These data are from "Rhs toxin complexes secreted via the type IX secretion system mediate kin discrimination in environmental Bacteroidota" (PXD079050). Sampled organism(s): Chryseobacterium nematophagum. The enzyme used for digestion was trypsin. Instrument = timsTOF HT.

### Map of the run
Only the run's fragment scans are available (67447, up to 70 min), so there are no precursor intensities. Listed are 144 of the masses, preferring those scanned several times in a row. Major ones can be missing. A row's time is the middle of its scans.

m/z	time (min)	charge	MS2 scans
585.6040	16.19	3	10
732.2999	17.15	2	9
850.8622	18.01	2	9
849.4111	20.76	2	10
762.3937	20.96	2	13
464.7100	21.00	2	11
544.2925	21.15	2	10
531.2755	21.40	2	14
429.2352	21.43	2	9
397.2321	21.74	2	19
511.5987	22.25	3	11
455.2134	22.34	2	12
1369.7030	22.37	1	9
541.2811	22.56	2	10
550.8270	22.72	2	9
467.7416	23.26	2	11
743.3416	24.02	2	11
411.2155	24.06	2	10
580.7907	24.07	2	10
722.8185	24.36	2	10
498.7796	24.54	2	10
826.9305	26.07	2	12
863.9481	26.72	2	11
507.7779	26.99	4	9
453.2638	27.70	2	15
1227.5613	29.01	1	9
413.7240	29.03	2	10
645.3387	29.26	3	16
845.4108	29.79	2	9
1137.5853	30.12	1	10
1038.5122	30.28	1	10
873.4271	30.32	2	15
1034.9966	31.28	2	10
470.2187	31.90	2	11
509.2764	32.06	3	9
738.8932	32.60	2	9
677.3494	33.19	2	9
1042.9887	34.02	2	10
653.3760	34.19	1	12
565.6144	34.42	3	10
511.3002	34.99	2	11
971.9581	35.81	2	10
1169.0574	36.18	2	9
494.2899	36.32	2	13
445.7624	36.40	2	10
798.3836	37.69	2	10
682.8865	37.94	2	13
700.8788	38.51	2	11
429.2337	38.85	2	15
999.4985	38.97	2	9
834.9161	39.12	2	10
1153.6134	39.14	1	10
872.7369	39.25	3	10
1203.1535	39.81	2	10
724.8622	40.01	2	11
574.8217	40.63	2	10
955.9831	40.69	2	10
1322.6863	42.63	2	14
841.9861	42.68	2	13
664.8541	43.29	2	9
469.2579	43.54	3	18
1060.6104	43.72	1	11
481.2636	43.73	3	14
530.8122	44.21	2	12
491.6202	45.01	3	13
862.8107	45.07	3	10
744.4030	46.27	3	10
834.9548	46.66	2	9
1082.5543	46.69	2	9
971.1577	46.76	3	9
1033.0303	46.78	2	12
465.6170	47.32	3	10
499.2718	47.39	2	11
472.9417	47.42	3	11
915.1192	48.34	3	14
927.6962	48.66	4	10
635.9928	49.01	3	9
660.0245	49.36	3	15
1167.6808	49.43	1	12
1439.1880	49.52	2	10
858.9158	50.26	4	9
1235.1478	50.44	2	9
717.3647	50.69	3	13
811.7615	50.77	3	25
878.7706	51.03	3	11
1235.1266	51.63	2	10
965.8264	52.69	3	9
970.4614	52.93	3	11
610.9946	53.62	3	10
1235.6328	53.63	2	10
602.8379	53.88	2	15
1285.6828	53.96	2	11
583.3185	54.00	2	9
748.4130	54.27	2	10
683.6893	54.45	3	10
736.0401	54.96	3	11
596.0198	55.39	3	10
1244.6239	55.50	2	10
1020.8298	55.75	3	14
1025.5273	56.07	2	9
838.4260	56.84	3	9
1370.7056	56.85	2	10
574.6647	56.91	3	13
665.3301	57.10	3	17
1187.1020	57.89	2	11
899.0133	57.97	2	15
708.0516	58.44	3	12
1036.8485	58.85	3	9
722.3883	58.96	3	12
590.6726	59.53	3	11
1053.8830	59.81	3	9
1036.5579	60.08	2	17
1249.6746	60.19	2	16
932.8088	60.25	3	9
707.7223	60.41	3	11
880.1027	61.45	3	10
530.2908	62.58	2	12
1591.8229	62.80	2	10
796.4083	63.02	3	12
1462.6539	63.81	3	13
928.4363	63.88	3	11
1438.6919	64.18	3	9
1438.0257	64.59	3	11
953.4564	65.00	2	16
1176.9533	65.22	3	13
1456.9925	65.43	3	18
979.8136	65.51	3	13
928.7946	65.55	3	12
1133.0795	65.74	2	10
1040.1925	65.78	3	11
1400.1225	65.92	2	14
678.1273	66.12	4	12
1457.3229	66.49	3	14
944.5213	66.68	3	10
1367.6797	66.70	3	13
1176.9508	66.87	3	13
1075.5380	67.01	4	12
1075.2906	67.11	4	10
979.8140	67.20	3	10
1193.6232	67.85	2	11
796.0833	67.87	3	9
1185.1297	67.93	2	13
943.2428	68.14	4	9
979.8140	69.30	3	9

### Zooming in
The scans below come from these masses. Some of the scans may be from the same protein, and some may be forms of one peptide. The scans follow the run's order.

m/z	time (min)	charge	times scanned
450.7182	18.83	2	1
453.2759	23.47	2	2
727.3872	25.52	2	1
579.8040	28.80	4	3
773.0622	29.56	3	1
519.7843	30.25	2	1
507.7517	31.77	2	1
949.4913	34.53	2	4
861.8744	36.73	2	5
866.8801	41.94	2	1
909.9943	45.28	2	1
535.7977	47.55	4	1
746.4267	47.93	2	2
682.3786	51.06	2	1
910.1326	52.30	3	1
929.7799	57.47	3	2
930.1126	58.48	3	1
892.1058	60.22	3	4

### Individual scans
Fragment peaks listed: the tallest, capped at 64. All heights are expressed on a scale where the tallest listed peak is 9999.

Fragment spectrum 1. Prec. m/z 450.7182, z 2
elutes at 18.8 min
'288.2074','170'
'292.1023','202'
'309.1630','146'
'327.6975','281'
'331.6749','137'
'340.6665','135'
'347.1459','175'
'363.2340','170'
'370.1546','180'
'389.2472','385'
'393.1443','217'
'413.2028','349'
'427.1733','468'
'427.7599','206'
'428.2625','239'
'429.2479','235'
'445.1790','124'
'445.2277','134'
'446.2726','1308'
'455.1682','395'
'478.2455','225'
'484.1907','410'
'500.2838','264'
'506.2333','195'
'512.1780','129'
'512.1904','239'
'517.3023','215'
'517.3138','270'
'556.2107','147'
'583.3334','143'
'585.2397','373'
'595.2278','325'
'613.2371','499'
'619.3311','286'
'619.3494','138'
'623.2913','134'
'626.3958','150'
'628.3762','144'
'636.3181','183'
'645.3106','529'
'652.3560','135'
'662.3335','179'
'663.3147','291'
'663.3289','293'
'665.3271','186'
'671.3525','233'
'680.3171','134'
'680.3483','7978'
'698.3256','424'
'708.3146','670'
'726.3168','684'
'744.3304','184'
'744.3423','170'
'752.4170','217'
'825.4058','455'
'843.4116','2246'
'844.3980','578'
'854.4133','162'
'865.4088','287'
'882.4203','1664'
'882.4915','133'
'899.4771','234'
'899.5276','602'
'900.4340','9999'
Identified fragments: none
Candidates: unknown

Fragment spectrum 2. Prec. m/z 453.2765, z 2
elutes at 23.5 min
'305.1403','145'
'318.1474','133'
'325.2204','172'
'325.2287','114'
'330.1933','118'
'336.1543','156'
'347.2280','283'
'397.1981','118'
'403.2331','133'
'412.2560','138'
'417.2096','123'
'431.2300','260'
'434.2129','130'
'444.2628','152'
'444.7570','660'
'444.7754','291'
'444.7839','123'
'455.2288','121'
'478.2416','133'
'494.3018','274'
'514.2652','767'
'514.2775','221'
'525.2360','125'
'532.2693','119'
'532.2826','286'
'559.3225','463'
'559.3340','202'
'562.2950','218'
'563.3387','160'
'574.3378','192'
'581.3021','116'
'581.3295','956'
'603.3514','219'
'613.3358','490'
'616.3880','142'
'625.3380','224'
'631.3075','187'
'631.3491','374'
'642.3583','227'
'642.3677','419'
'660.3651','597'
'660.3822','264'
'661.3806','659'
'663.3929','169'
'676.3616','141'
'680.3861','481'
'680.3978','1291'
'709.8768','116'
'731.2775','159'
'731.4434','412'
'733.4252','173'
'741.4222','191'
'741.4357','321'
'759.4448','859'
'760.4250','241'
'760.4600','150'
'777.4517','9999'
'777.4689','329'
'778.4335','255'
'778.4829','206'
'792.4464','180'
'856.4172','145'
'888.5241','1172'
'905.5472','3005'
Identified fragments: none
Candidates: no confident match

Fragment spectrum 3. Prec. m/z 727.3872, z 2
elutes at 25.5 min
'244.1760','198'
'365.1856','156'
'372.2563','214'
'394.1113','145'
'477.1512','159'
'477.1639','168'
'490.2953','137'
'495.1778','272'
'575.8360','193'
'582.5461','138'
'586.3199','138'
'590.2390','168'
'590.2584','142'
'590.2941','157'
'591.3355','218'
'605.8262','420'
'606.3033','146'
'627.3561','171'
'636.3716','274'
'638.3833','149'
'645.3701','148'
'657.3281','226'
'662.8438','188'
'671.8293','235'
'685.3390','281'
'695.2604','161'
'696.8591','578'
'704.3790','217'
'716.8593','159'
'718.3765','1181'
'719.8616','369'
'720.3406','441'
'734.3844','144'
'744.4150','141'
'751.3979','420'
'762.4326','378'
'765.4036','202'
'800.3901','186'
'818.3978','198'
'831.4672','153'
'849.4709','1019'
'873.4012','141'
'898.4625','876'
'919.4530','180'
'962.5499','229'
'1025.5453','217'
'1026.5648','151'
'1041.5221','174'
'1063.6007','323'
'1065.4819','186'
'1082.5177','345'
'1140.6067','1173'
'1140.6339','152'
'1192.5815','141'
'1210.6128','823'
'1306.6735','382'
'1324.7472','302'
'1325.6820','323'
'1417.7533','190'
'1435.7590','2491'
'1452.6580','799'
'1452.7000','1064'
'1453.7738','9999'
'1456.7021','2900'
Identified fragments:
372.2563: y3 +KPK
636.3716: y5 +TY
751.3979: y6 +N(deam)
898.4625: y7 +F
1026.5648: y8 +K
1140.6067: y9 +N
627.3561: y10 2+ +L
818.3978: b7
919.4530: b8 +T
1082.5177: b9 +Y
1210.6128: b10 +K
800.3901: b7-H2O
1065.4819: b9-NH3
718.3765: precursor-H2O 2+
1453.7738: precursor
Candidates:
  EALNKFN(deam)TYKPK, probability 99%
From: Tetratricopeptide repeat protein (D1632_02205, A0A3M7LGY9)

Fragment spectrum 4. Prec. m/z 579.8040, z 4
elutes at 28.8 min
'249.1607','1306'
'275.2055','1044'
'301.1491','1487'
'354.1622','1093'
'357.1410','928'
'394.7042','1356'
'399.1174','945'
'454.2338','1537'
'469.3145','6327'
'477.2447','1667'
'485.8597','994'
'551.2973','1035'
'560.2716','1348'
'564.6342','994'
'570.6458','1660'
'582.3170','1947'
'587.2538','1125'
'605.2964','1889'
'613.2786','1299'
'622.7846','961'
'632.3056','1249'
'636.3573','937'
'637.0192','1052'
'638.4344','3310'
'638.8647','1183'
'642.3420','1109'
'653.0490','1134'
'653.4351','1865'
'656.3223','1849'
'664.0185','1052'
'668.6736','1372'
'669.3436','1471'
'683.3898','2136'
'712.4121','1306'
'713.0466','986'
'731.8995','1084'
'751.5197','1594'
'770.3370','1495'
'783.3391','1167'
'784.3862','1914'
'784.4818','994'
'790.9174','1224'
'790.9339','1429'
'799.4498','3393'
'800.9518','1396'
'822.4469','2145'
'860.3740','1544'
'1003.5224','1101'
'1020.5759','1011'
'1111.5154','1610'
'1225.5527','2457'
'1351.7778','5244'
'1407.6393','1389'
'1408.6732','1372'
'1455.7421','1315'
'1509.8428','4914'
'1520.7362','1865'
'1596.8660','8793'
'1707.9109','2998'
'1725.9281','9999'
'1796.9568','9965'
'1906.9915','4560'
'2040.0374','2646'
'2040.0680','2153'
Identified fragments:
275.2055: y2 +KK
638.4344: y5 +HLL
751.5197: y6 +I
1351.7778: y12
1509.8428: y14 +SA
1596.8660: y15 +S
1725.9281: y16 +E
1796.9568: y17 +A
642.3420: y18 3+ +Q
2040.0374: y19 +D
783.3391: b15 2+
638.8647: y11-H2O 2+
1707.9109: y16-H2O
1906.9915: y18-H2O
249.1607: a2
301.1491: int. GKD
Candidates:
  YLDQAESSAGKDNGEIHLLKK, probability 99%
From: Tetratricopeptide repeat protein (D1632_02205, A0A3M7LGY9)

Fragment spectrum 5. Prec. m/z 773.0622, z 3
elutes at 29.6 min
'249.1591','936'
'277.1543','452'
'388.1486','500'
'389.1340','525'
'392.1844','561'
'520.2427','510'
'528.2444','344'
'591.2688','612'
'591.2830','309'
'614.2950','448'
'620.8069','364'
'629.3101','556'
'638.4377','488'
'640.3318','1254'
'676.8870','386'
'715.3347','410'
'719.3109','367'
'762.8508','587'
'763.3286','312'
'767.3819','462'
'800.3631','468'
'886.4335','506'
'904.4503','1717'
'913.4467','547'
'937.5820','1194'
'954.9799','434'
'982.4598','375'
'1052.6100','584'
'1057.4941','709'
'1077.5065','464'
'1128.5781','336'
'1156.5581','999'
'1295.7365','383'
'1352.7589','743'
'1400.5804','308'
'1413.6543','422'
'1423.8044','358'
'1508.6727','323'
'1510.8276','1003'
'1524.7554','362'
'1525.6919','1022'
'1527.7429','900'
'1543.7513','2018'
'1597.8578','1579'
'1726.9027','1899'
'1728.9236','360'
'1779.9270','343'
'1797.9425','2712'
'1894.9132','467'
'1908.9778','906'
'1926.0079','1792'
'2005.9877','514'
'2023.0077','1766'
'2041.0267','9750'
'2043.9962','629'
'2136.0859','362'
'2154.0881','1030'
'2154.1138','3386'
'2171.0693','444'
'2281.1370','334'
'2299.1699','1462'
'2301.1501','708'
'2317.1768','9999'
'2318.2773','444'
Compared with scan 4, this peptide measures about 0.98 Da heavier. Shared peaks include that scan's y5. Shifted by that mass: that scan's y12 to 1352.7589, y14 to 1510.8276, y15 to 1597.8578, y16 to 1726.9027, y17 to 1797.9425.
Identified fragments:
638.4377: y5
937.5820: y8 +GEI
1052.6100: y9 +N(deam)
1295.7365: y11 +KD
1352.7589: y12 +G
676.8870: y12 2+
1423.8044: y13 +A
1510.8276: y14 +S
1597.8578: y15 +S
1726.9027: y16 +E
1797.9425: y17 +A
1926.0079: y18 +Q
2041.0267: y19 +D
2154.1138: y20 +L
277.1543: b2 +YL
392.1844: b3 +D
520.2427: b4 +Q
591.2830: b5 +A
719.3109: b14 2+
2171.0693: b20
1779.9270: y17-H2O
1908.9778: y18-NH3
2023.0077: y19-H2O
2136.0859: y20-H2O
249.1591: a2
767.3819: precursor-NH3 3+
2317.1768: precursor
Candidates:
  YLDQAESSAGKDN(deam)GEIHLLKK, probability 99%
From: Tetratricopeptide repeat protein (D1632_02205, A0A3M7LGY9)

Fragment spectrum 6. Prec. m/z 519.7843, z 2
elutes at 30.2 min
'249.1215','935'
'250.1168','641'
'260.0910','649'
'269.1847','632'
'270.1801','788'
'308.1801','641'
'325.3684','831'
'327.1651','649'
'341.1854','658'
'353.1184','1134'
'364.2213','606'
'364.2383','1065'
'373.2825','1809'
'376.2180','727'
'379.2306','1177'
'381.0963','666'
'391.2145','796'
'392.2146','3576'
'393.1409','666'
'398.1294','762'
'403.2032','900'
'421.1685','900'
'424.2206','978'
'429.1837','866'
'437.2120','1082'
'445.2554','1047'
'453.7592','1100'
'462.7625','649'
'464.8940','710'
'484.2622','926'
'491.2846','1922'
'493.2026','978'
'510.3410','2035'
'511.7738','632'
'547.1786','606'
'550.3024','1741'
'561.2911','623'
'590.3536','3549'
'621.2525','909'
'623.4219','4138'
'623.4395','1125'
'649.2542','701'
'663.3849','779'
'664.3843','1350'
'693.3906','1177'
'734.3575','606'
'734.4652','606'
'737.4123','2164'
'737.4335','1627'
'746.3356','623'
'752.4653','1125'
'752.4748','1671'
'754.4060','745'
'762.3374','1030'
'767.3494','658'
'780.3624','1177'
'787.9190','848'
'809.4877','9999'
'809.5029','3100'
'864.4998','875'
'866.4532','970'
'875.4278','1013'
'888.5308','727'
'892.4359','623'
Identified fragments:
373.2825: y3 +LLK
510.3410: y4 +H
623.4219: y5 +I
752.4653: y6 +E
809.4877: y7 +G
892.4359: b8
734.4652: y6-H2O
453.7592: y8-NH3 2+
398.1294: b4-H2O
649.2542: b6-NH3
762.3374: b7-NH3
875.4278: b8-NH3
437.2120: int. GEIH
Candidates:
  DNGEIHLLK, probability 98%
From: Tetratricopeptide repeat protein (D1632_02205, A0A3M7LGY9)

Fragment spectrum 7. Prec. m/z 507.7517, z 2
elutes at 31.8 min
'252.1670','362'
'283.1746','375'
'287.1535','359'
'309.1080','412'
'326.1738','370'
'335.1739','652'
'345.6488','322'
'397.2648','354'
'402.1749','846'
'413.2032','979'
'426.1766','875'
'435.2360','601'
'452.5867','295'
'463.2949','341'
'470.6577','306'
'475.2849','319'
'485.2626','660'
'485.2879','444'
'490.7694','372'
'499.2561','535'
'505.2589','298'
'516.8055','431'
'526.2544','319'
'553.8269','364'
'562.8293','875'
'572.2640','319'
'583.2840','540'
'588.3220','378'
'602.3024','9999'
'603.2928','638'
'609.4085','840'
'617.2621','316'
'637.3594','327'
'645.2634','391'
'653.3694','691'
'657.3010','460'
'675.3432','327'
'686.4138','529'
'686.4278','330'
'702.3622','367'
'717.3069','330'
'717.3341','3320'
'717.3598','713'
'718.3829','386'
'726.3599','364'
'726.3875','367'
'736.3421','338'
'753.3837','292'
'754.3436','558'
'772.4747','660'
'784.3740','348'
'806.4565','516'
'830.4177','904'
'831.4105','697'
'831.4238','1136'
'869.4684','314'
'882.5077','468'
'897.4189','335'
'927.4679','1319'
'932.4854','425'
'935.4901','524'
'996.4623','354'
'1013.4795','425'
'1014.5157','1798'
Identified fragments:
505.2589: y4
602.3024: y5 +P
717.3341: y6 +D
830.4177: y7 +I
927.4679: y8 +P
413.2032: b4
326.1738: int. PID
Candidates:
  SPIDPSWGR, probability 99%
From: Tetratricopeptide repeat protein (D1632_02205, A0A3M7LGY9)

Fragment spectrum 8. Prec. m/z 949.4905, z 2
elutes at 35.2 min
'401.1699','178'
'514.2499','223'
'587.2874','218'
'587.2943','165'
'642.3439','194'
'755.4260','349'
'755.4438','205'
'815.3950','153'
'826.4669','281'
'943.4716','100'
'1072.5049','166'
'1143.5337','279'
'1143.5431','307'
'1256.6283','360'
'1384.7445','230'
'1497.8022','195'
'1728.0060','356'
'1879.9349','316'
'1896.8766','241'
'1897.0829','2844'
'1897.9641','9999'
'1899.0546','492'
Identified fragments:
587.2874: y5
815.3950: y7 +LD
943.4716: y8 +Q
1072.5049: y9 +E
1143.5431: y10 +A
1256.6283: y11 +I
1384.7445: y12 +K
1497.8022: y13 +L
401.1699: b4
514.2499: b5 +L
642.3439: b6 +K
755.4260: b7 +I
826.4669: b8 +A
1897.9641: precursor
Candidates:
  AAEELKIAEQLDSNNPR, probability 99%
From: Tetratricopeptide repeat protein (D1632_02205, A0A3M7LGY9)

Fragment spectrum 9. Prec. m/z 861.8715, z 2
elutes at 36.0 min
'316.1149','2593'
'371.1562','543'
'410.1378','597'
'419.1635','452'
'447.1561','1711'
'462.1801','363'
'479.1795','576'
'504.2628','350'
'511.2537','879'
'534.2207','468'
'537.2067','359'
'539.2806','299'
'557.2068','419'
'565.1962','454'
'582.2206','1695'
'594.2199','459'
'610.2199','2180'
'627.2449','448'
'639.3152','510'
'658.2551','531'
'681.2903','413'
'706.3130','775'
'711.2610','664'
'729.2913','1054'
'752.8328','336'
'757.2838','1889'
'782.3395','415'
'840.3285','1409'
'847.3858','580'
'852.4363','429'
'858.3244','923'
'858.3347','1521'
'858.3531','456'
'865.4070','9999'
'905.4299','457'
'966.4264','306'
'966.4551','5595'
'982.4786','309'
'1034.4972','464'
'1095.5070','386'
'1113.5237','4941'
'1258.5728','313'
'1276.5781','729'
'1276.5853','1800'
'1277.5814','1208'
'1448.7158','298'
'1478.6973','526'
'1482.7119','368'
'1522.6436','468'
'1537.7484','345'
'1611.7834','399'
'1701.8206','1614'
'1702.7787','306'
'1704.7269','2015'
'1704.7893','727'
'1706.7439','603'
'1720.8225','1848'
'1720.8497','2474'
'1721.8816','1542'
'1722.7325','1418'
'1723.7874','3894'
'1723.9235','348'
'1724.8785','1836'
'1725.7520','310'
Identified fragments:
511.2537: y5
639.3152: y6 +Q
865.4070: y8 +PE
966.4551: y9 +T
1113.5237: y10 +F
1276.5853: y11 +Y
1522.6436: y13 +DM
316.1149: b3 +AED
447.1561: b4 +M
610.2199: b5 +Y
757.2838: b6 +F
858.3347: b7 +T
1095.5070: y10-H2O
1258.5728: y11-H2O
752.8328: y13-H2O 2+
840.3285: b7-H2O
419.1635: a4
582.2206: a5
729.2913: a6
1722.7325: precursor
410.1378: int. DMY
557.2068: int. DMYF
1277.5814: y11 iso1
Candidates:
  AEDMYFTPEQYGGSK, probability 99%
From: Tetratricopeptide repeat protein (D1632_02205, A0A3M7LGY9)

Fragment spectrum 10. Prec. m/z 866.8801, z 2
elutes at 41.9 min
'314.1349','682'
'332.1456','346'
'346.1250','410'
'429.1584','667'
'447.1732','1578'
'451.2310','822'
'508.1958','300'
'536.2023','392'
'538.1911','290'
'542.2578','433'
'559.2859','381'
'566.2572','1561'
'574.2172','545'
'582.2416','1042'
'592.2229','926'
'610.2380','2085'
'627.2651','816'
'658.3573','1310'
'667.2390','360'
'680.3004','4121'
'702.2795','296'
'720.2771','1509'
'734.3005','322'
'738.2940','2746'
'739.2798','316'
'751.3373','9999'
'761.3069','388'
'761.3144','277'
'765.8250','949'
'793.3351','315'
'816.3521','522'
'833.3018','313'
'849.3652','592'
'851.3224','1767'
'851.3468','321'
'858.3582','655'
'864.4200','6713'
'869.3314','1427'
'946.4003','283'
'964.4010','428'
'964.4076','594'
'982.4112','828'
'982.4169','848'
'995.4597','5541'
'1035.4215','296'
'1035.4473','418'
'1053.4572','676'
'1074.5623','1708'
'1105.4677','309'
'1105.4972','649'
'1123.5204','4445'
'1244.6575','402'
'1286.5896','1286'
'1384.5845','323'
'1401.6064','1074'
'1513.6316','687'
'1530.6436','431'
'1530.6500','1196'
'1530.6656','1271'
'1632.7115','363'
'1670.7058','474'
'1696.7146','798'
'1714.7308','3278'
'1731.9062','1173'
Identified fragments:
451.2310: y3 +FER
566.2572: y4 +D
680.3004: y5 +N
751.3373: y6 +A
864.4200: y7 +L
995.4597: y8 +M
1123.5204: y9 +Q
1286.5896: y10 +Y
1401.6064: y11 +D
1530.6500: y12 +E
765.8250: y12 2+
816.3521: y13 2+ +T
332.1456: b3 +TTE
447.1732: b4 +D
610.2380: b5 +Y
738.2940: b6 +Q
869.3314: b7 +M
982.4169: b8 +L
1053.4572: b9 +A
734.3005: y6-NH3
1105.4972: y9-H2O
1384.5845: y11-NH3
1513.6316: y12-NH3
314.1349: b3-H2O
429.1584: b4-H2O
592.2229: b5-H2O
720.2771: b6-H2O
851.3224: b7-H2O
964.4076: b8-H2O
1035.4473: b9-H2O
582.2416: a5
858.3582: precursor-NH3 2+
346.1250: int. TED
536.2023: int. EDYQ
Candidates:
  TTEDYQMLANDFER, probability 99%
From: Tetratricopeptide repeat protein (D1632_02205, A0A3M7LGY9)

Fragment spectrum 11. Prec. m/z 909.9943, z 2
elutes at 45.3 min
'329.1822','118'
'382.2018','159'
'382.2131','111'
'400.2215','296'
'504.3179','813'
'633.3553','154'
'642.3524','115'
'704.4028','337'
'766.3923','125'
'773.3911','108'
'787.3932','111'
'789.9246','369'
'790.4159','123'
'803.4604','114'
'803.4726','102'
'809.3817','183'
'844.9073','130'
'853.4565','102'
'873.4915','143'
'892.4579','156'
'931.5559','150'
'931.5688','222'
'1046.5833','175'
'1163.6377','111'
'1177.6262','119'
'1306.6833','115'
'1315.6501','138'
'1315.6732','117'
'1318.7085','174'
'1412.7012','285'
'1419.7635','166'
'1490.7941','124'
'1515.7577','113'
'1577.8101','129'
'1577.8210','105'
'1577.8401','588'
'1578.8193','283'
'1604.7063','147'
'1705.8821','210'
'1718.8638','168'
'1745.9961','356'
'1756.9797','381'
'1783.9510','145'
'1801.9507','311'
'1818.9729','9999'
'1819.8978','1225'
Identified fragments:
504.3179: y4
633.3553: y5 +E
704.4028: y6 +A
803.4604: y7 +V
931.5559: y8 +K
1046.5833: y9 +D
1177.6262: y10 +M
1306.6833: y11 +E
1419.7635: y12 +I
1490.7941: y13 +A
1577.8210: y14 +S
1705.8821: y15 +Q
853.4565: y15 2+
329.1822: b3 +LQS
400.2215: b4 +A
642.3524: b6 +IE
773.3911: b7 +M
1315.6501: b12
1412.7012: b13 +P
382.2131: b4-H2O
1818.9729: precursor
Candidates:
  LQSAIEMDKVAEPFIK, probability 99%
From: Uridylate kinase (pyrH, A0A3M7TFI6)

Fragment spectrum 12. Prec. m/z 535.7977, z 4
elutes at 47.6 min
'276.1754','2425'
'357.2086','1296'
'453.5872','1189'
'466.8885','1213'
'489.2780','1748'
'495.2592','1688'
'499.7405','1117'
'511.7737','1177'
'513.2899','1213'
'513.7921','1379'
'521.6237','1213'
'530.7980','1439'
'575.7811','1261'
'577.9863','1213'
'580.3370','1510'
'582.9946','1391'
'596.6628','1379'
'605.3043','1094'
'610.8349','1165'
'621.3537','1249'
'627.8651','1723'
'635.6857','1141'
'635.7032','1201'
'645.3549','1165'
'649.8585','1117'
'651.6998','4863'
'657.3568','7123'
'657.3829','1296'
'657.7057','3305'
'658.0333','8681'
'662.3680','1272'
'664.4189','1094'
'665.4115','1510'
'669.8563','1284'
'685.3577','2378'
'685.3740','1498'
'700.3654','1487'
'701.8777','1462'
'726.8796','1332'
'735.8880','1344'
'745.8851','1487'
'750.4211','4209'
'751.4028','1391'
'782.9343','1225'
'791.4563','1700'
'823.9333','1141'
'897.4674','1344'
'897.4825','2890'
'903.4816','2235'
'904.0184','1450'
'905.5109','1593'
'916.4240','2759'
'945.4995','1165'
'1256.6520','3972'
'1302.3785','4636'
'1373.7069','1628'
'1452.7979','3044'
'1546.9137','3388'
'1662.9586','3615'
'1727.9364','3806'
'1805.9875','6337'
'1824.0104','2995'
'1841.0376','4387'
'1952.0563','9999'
Identified fragments:
750.4211: y6
897.4825: y7 +F
513.2899: y8 2+ +K
662.3680: y11 2+ +ALN
1452.7979: y12 +E
1727.9364: y14 +FK
1841.0376: y15 +L
657.3568: y16 3+ +E
1824.0104: y15-NH3
1952.0563: y16-H2O
513.7921: y8 2+ iso1
Candidates:
  GIELFKEALNKFNTYKPK, probability 90%
From: Tetratricopeptide repeat protein (D1632_02205, A0A3M7LGY9)

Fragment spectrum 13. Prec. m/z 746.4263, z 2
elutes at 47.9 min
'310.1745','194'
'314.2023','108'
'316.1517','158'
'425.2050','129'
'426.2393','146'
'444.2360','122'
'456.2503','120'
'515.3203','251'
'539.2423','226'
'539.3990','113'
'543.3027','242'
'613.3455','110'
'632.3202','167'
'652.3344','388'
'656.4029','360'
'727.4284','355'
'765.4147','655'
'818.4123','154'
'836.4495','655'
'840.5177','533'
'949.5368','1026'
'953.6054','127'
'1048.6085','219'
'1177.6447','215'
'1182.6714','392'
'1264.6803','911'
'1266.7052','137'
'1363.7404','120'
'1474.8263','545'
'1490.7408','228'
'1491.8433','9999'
Identified fragments:
310.1745: y2 +YK
425.2050: y3 +D
539.2423: y4 +N
652.3344: y5 +L
765.4147: y6 +L
836.4495: y7 +A
949.5368: y8 +L
1048.6085: y9 +V
1177.6447: y10 +E
1264.6803: y11 +S
1363.7404: y12 +V
656.4029: b6
727.4284: b7 +A
840.5177: b8 +L
953.6054: b9 +L
1182.6714: b11 +ND
426.2393: b4-H2O
1491.8433: precursor
316.1517: int. VSE
Candidates:
  KVSEVLALLNDYK, probability 99%
From: NAD-dependent epimerase/dehydratase family protein (D1632_06615, A0A3M7L951)

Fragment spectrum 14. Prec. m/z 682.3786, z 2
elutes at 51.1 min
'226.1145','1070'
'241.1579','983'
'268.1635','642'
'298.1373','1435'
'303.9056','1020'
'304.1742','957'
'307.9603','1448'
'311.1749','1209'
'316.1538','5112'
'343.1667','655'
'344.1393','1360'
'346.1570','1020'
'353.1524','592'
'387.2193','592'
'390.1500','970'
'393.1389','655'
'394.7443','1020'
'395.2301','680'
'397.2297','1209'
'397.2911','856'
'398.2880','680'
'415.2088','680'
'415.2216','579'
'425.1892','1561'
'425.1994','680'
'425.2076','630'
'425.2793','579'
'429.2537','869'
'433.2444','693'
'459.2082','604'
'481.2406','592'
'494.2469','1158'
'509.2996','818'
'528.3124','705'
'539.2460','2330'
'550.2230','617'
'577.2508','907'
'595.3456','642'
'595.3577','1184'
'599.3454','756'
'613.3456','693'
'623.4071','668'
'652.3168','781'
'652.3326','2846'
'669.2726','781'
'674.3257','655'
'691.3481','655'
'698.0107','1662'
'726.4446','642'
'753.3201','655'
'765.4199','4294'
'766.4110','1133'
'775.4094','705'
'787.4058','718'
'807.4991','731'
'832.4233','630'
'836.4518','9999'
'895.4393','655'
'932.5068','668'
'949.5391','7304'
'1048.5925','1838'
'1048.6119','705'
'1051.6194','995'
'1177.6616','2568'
Against scan 13, this peptide measures about 128.10 Da lighter. Recurring here: that scan's y3, y4, y5, y6, y7, y8, y9 and y10. Moved by the same mass: scan 13's b6 to 528.3124 (b5 here), b7 to 599.3454 (b6 here).
Identified fragments:
425.1994: y3 +DYK
539.2460: y4 +N
652.3326: y5 +L
765.4199: y6 +L
836.4518: y7 +A
949.5391: y8 +L
1048.6119: y9 +V
1177.6616: y10 +E
316.1538: b3 +VSE
415.2216: b4 +V
528.3124: b5 +L
599.3454: b6 +A
932.5068: y8-NH3
298.1373: b3-H2O
807.4991: b8-H2O
Candidates:
  VSEVLALLNDYK, probability 99%
From: NAD-dependent epimerase/dehydratase family protein (D1632_06615, A0A3M7L951)

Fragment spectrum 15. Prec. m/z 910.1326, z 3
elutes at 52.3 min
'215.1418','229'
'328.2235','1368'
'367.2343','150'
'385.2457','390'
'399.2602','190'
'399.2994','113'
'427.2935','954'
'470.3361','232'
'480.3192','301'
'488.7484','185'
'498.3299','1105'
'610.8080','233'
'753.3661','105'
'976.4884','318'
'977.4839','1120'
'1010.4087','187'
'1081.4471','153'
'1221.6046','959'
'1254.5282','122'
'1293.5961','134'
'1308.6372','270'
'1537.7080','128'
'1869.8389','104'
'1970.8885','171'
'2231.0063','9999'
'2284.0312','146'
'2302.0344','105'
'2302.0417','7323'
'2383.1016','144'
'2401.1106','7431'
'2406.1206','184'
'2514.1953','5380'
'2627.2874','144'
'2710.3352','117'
Identified fragments:
1308.6372: y11
2401.1106: y20
2514.1953: y21 +L
2627.2874: y22 +L
215.1418: b2 +TL
328.2235: b3 +L
385.2457: y6-H2O 2+
2383.1016: y20-H2O
Candidates:
  TLLYDSSHNLLYESSAM(ox)IQRRSK, probability 55%
From: a variant or close relative of histidine kinase (D1632_06145, A0A3M7L907), if the peptide is right

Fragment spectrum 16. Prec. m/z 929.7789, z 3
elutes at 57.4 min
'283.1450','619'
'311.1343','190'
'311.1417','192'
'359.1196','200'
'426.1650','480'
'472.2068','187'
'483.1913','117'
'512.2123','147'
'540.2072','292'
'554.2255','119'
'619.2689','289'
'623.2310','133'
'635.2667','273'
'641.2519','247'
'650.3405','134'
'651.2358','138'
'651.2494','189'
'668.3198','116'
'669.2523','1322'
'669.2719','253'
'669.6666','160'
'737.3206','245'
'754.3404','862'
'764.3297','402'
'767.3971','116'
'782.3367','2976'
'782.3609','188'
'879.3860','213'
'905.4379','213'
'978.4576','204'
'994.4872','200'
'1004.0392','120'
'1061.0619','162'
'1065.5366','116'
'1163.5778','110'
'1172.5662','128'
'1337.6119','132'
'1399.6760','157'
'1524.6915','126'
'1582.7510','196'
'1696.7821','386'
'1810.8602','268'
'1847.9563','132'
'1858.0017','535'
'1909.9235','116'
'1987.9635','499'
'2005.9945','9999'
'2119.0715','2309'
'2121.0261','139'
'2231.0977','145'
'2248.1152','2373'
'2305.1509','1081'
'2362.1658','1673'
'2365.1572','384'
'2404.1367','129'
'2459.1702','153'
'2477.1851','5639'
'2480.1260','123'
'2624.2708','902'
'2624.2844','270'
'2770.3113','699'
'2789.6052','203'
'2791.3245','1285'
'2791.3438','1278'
Identified fragments:
1582.7510: y12
1696.7821: y13 +N
905.4379: y14 2+ +L
2005.9945: y16 +PV
2119.0715: y17 +I
2248.1152: y18 +E
2305.1509: y19 +G
2362.1658: y20 +G
2477.1851: y21 +D
2624.2708: y22 +F
311.1417: b2 +YF
426.1650: b3 +D
483.1913: b4 +G
540.2072: b5 +G
669.2523: b6 +E
782.3367: b7 +I
879.3860: b8 +P
978.4576: b9 +V
1987.9635: y16-H2O
994.4872: y16-H2O 2+
2231.0977: y18-NH3
1172.5662: y20-H2O 2+
2459.1702: y21-H2O
651.2358: b6-H2O
764.3297: b7-H2O
283.1450: a2
512.2123: a5
754.3404: a7
359.1196: int. DGGE
Candidates:
  YFDGGEIPVLNNQFEHNLFNTYR, probability 99%
From: NAD-dependent epimerase/dehydratase family protein (D1632_06615, A0A3M7L951)

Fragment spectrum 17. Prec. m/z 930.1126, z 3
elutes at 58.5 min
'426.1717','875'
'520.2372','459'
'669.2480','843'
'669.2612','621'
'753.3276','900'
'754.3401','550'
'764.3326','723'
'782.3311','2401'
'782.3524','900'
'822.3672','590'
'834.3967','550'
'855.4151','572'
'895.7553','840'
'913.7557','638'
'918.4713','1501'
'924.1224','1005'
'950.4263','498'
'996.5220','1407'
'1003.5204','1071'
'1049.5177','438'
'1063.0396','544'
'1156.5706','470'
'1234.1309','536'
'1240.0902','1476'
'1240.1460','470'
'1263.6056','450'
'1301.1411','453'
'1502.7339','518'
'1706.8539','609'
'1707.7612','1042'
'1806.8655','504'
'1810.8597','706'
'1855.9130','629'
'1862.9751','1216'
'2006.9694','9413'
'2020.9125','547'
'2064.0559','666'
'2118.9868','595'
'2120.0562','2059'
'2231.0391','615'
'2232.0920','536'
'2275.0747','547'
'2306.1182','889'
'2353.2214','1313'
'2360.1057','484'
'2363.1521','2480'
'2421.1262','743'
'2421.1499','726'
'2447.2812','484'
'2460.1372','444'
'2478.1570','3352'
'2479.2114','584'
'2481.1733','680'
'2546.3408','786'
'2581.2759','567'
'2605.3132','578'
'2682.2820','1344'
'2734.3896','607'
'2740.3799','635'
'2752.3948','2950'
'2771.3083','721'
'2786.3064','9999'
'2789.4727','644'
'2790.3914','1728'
Identified fragments: none
Candidates: not identified

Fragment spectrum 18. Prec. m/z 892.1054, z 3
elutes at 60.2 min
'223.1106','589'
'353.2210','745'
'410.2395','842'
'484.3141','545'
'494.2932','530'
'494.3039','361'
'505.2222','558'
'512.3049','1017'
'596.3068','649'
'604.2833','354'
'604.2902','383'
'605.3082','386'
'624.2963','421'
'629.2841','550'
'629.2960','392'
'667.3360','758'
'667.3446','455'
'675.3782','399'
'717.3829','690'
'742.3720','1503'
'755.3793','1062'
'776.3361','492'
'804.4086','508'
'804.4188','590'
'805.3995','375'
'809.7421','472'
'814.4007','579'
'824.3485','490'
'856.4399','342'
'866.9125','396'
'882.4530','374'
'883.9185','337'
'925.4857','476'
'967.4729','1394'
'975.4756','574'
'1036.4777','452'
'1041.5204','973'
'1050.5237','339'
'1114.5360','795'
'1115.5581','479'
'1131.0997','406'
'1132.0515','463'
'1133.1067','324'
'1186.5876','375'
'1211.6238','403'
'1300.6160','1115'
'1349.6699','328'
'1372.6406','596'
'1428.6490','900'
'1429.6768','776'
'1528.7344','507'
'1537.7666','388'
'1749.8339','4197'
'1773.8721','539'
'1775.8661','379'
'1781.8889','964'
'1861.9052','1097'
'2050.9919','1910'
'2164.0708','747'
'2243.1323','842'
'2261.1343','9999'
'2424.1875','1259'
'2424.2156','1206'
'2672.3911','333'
Identified fragments:
629.2841: y5
742.3720: y6 +L
1041.5204: y9 +DAL
1211.6238: y11 +GI
1537.7666: y13 +YY
1749.8339: y15 +PD
975.4756: y17 2+ +SI
2050.9919: y18 +T
2164.0708: y19 +L
2261.1343: y20 +P
2424.1875: y21 +Y
624.2963: b5
1300.6160: b11
866.9125: y15-NH3 2+
2243.1323: y20-H2O
223.1106: a2
596.3068: a5
512.3049: int. PLTSI
Candidates:
  SYYPLTSIPDYYGIDALLSEEHK, probability 99%
From: glutaryl-CoA dehydrogenase (ETF) (D1632_09965, A0A3M7LBK6)

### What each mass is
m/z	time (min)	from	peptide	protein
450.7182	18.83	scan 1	unlabelled	-
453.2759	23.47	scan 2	unlabelled	-
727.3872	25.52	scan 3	EALNKFN(deam)TYKPK	Tetratricopeptide repeat protein (A0A3M7LGY9)
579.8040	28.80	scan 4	YLDQAESSAGKDNGEIHLLKK	Tetratricopeptide repeat protein (A0A3M7LGY9)
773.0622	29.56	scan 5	YLDQAESSAGKDN(deam)GEIHLLKK	Tetratricopeptide repeat protein (A0A3M7LGY9)
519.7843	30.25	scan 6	DNGEIHLLK	Tetratricopeptide repeat protein (A0A3M7LGY9)
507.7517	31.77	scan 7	SPIDPSWGR	Tetratricopeptide repeat protein (A0A3M7LGY9)
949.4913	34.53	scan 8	AAEELKIAEQLDSNNPR	Tetratricopeptide repeat protein (A0A3M7LGY9)
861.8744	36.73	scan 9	AEDMYFTPEQYGGSK	Tetratricopeptide repeat protein (A0A3M7LGY9)
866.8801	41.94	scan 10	TTEDYQMLANDFER	Tetratricopeptide repeat protein (A0A3M7LGY9)
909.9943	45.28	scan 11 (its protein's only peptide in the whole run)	LQSAIEMDKVAEPFIK	pyrH (rests on one peptide)
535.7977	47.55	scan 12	GIELFKEALNKFNTYKPK	Tetratricopeptide repeat protein (A0A3M7LGY9)
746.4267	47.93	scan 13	KVSEVLALLNDYK	NAD-dependent epimerase/dehydratase family protein (A0A3M7L951)
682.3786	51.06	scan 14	VSEVLALLNDYK	NAD-dependent epimerase/dehydratase family protein (A0A3M7L951)
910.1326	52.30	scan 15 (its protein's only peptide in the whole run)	TLLYDSSHNLLYESSAM(ox)IQRRSK (uncertain)	a variant or close relative of histidine kinase (A0A3M7L907), if the peptide is right (rests on one peptide)
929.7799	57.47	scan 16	YFDGGEIPVLNNQFEHNLFNTYR	NAD-dependent epimerase/dehydratase family protein (A0A3M7L951)
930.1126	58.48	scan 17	unlabelled	-
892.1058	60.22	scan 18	SYYPLTSIPDYYGIDALLSEEHK	glutaryl-CoA dehydrogenase (ETF) (A0A3M7LBK6)

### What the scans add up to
- Scans 3, 4, 5, 6, 7, 8, 9, 10 and 12: 8 peptides of Tetratricopeptide repeat protein (D1632_02205, A0A3M7LGY9). These scans cover residues 39-52, 97-117, 139-155, 161-175 and 178-204 of its 216 residues.
- Scans 13, 14 and 16: 3 peptides of NAD-dependent epimerase/dehydratase family protein (D1632_06615, A0A3M7L951). These scans cover residues 210-222 and 225-247 of its 377 residues.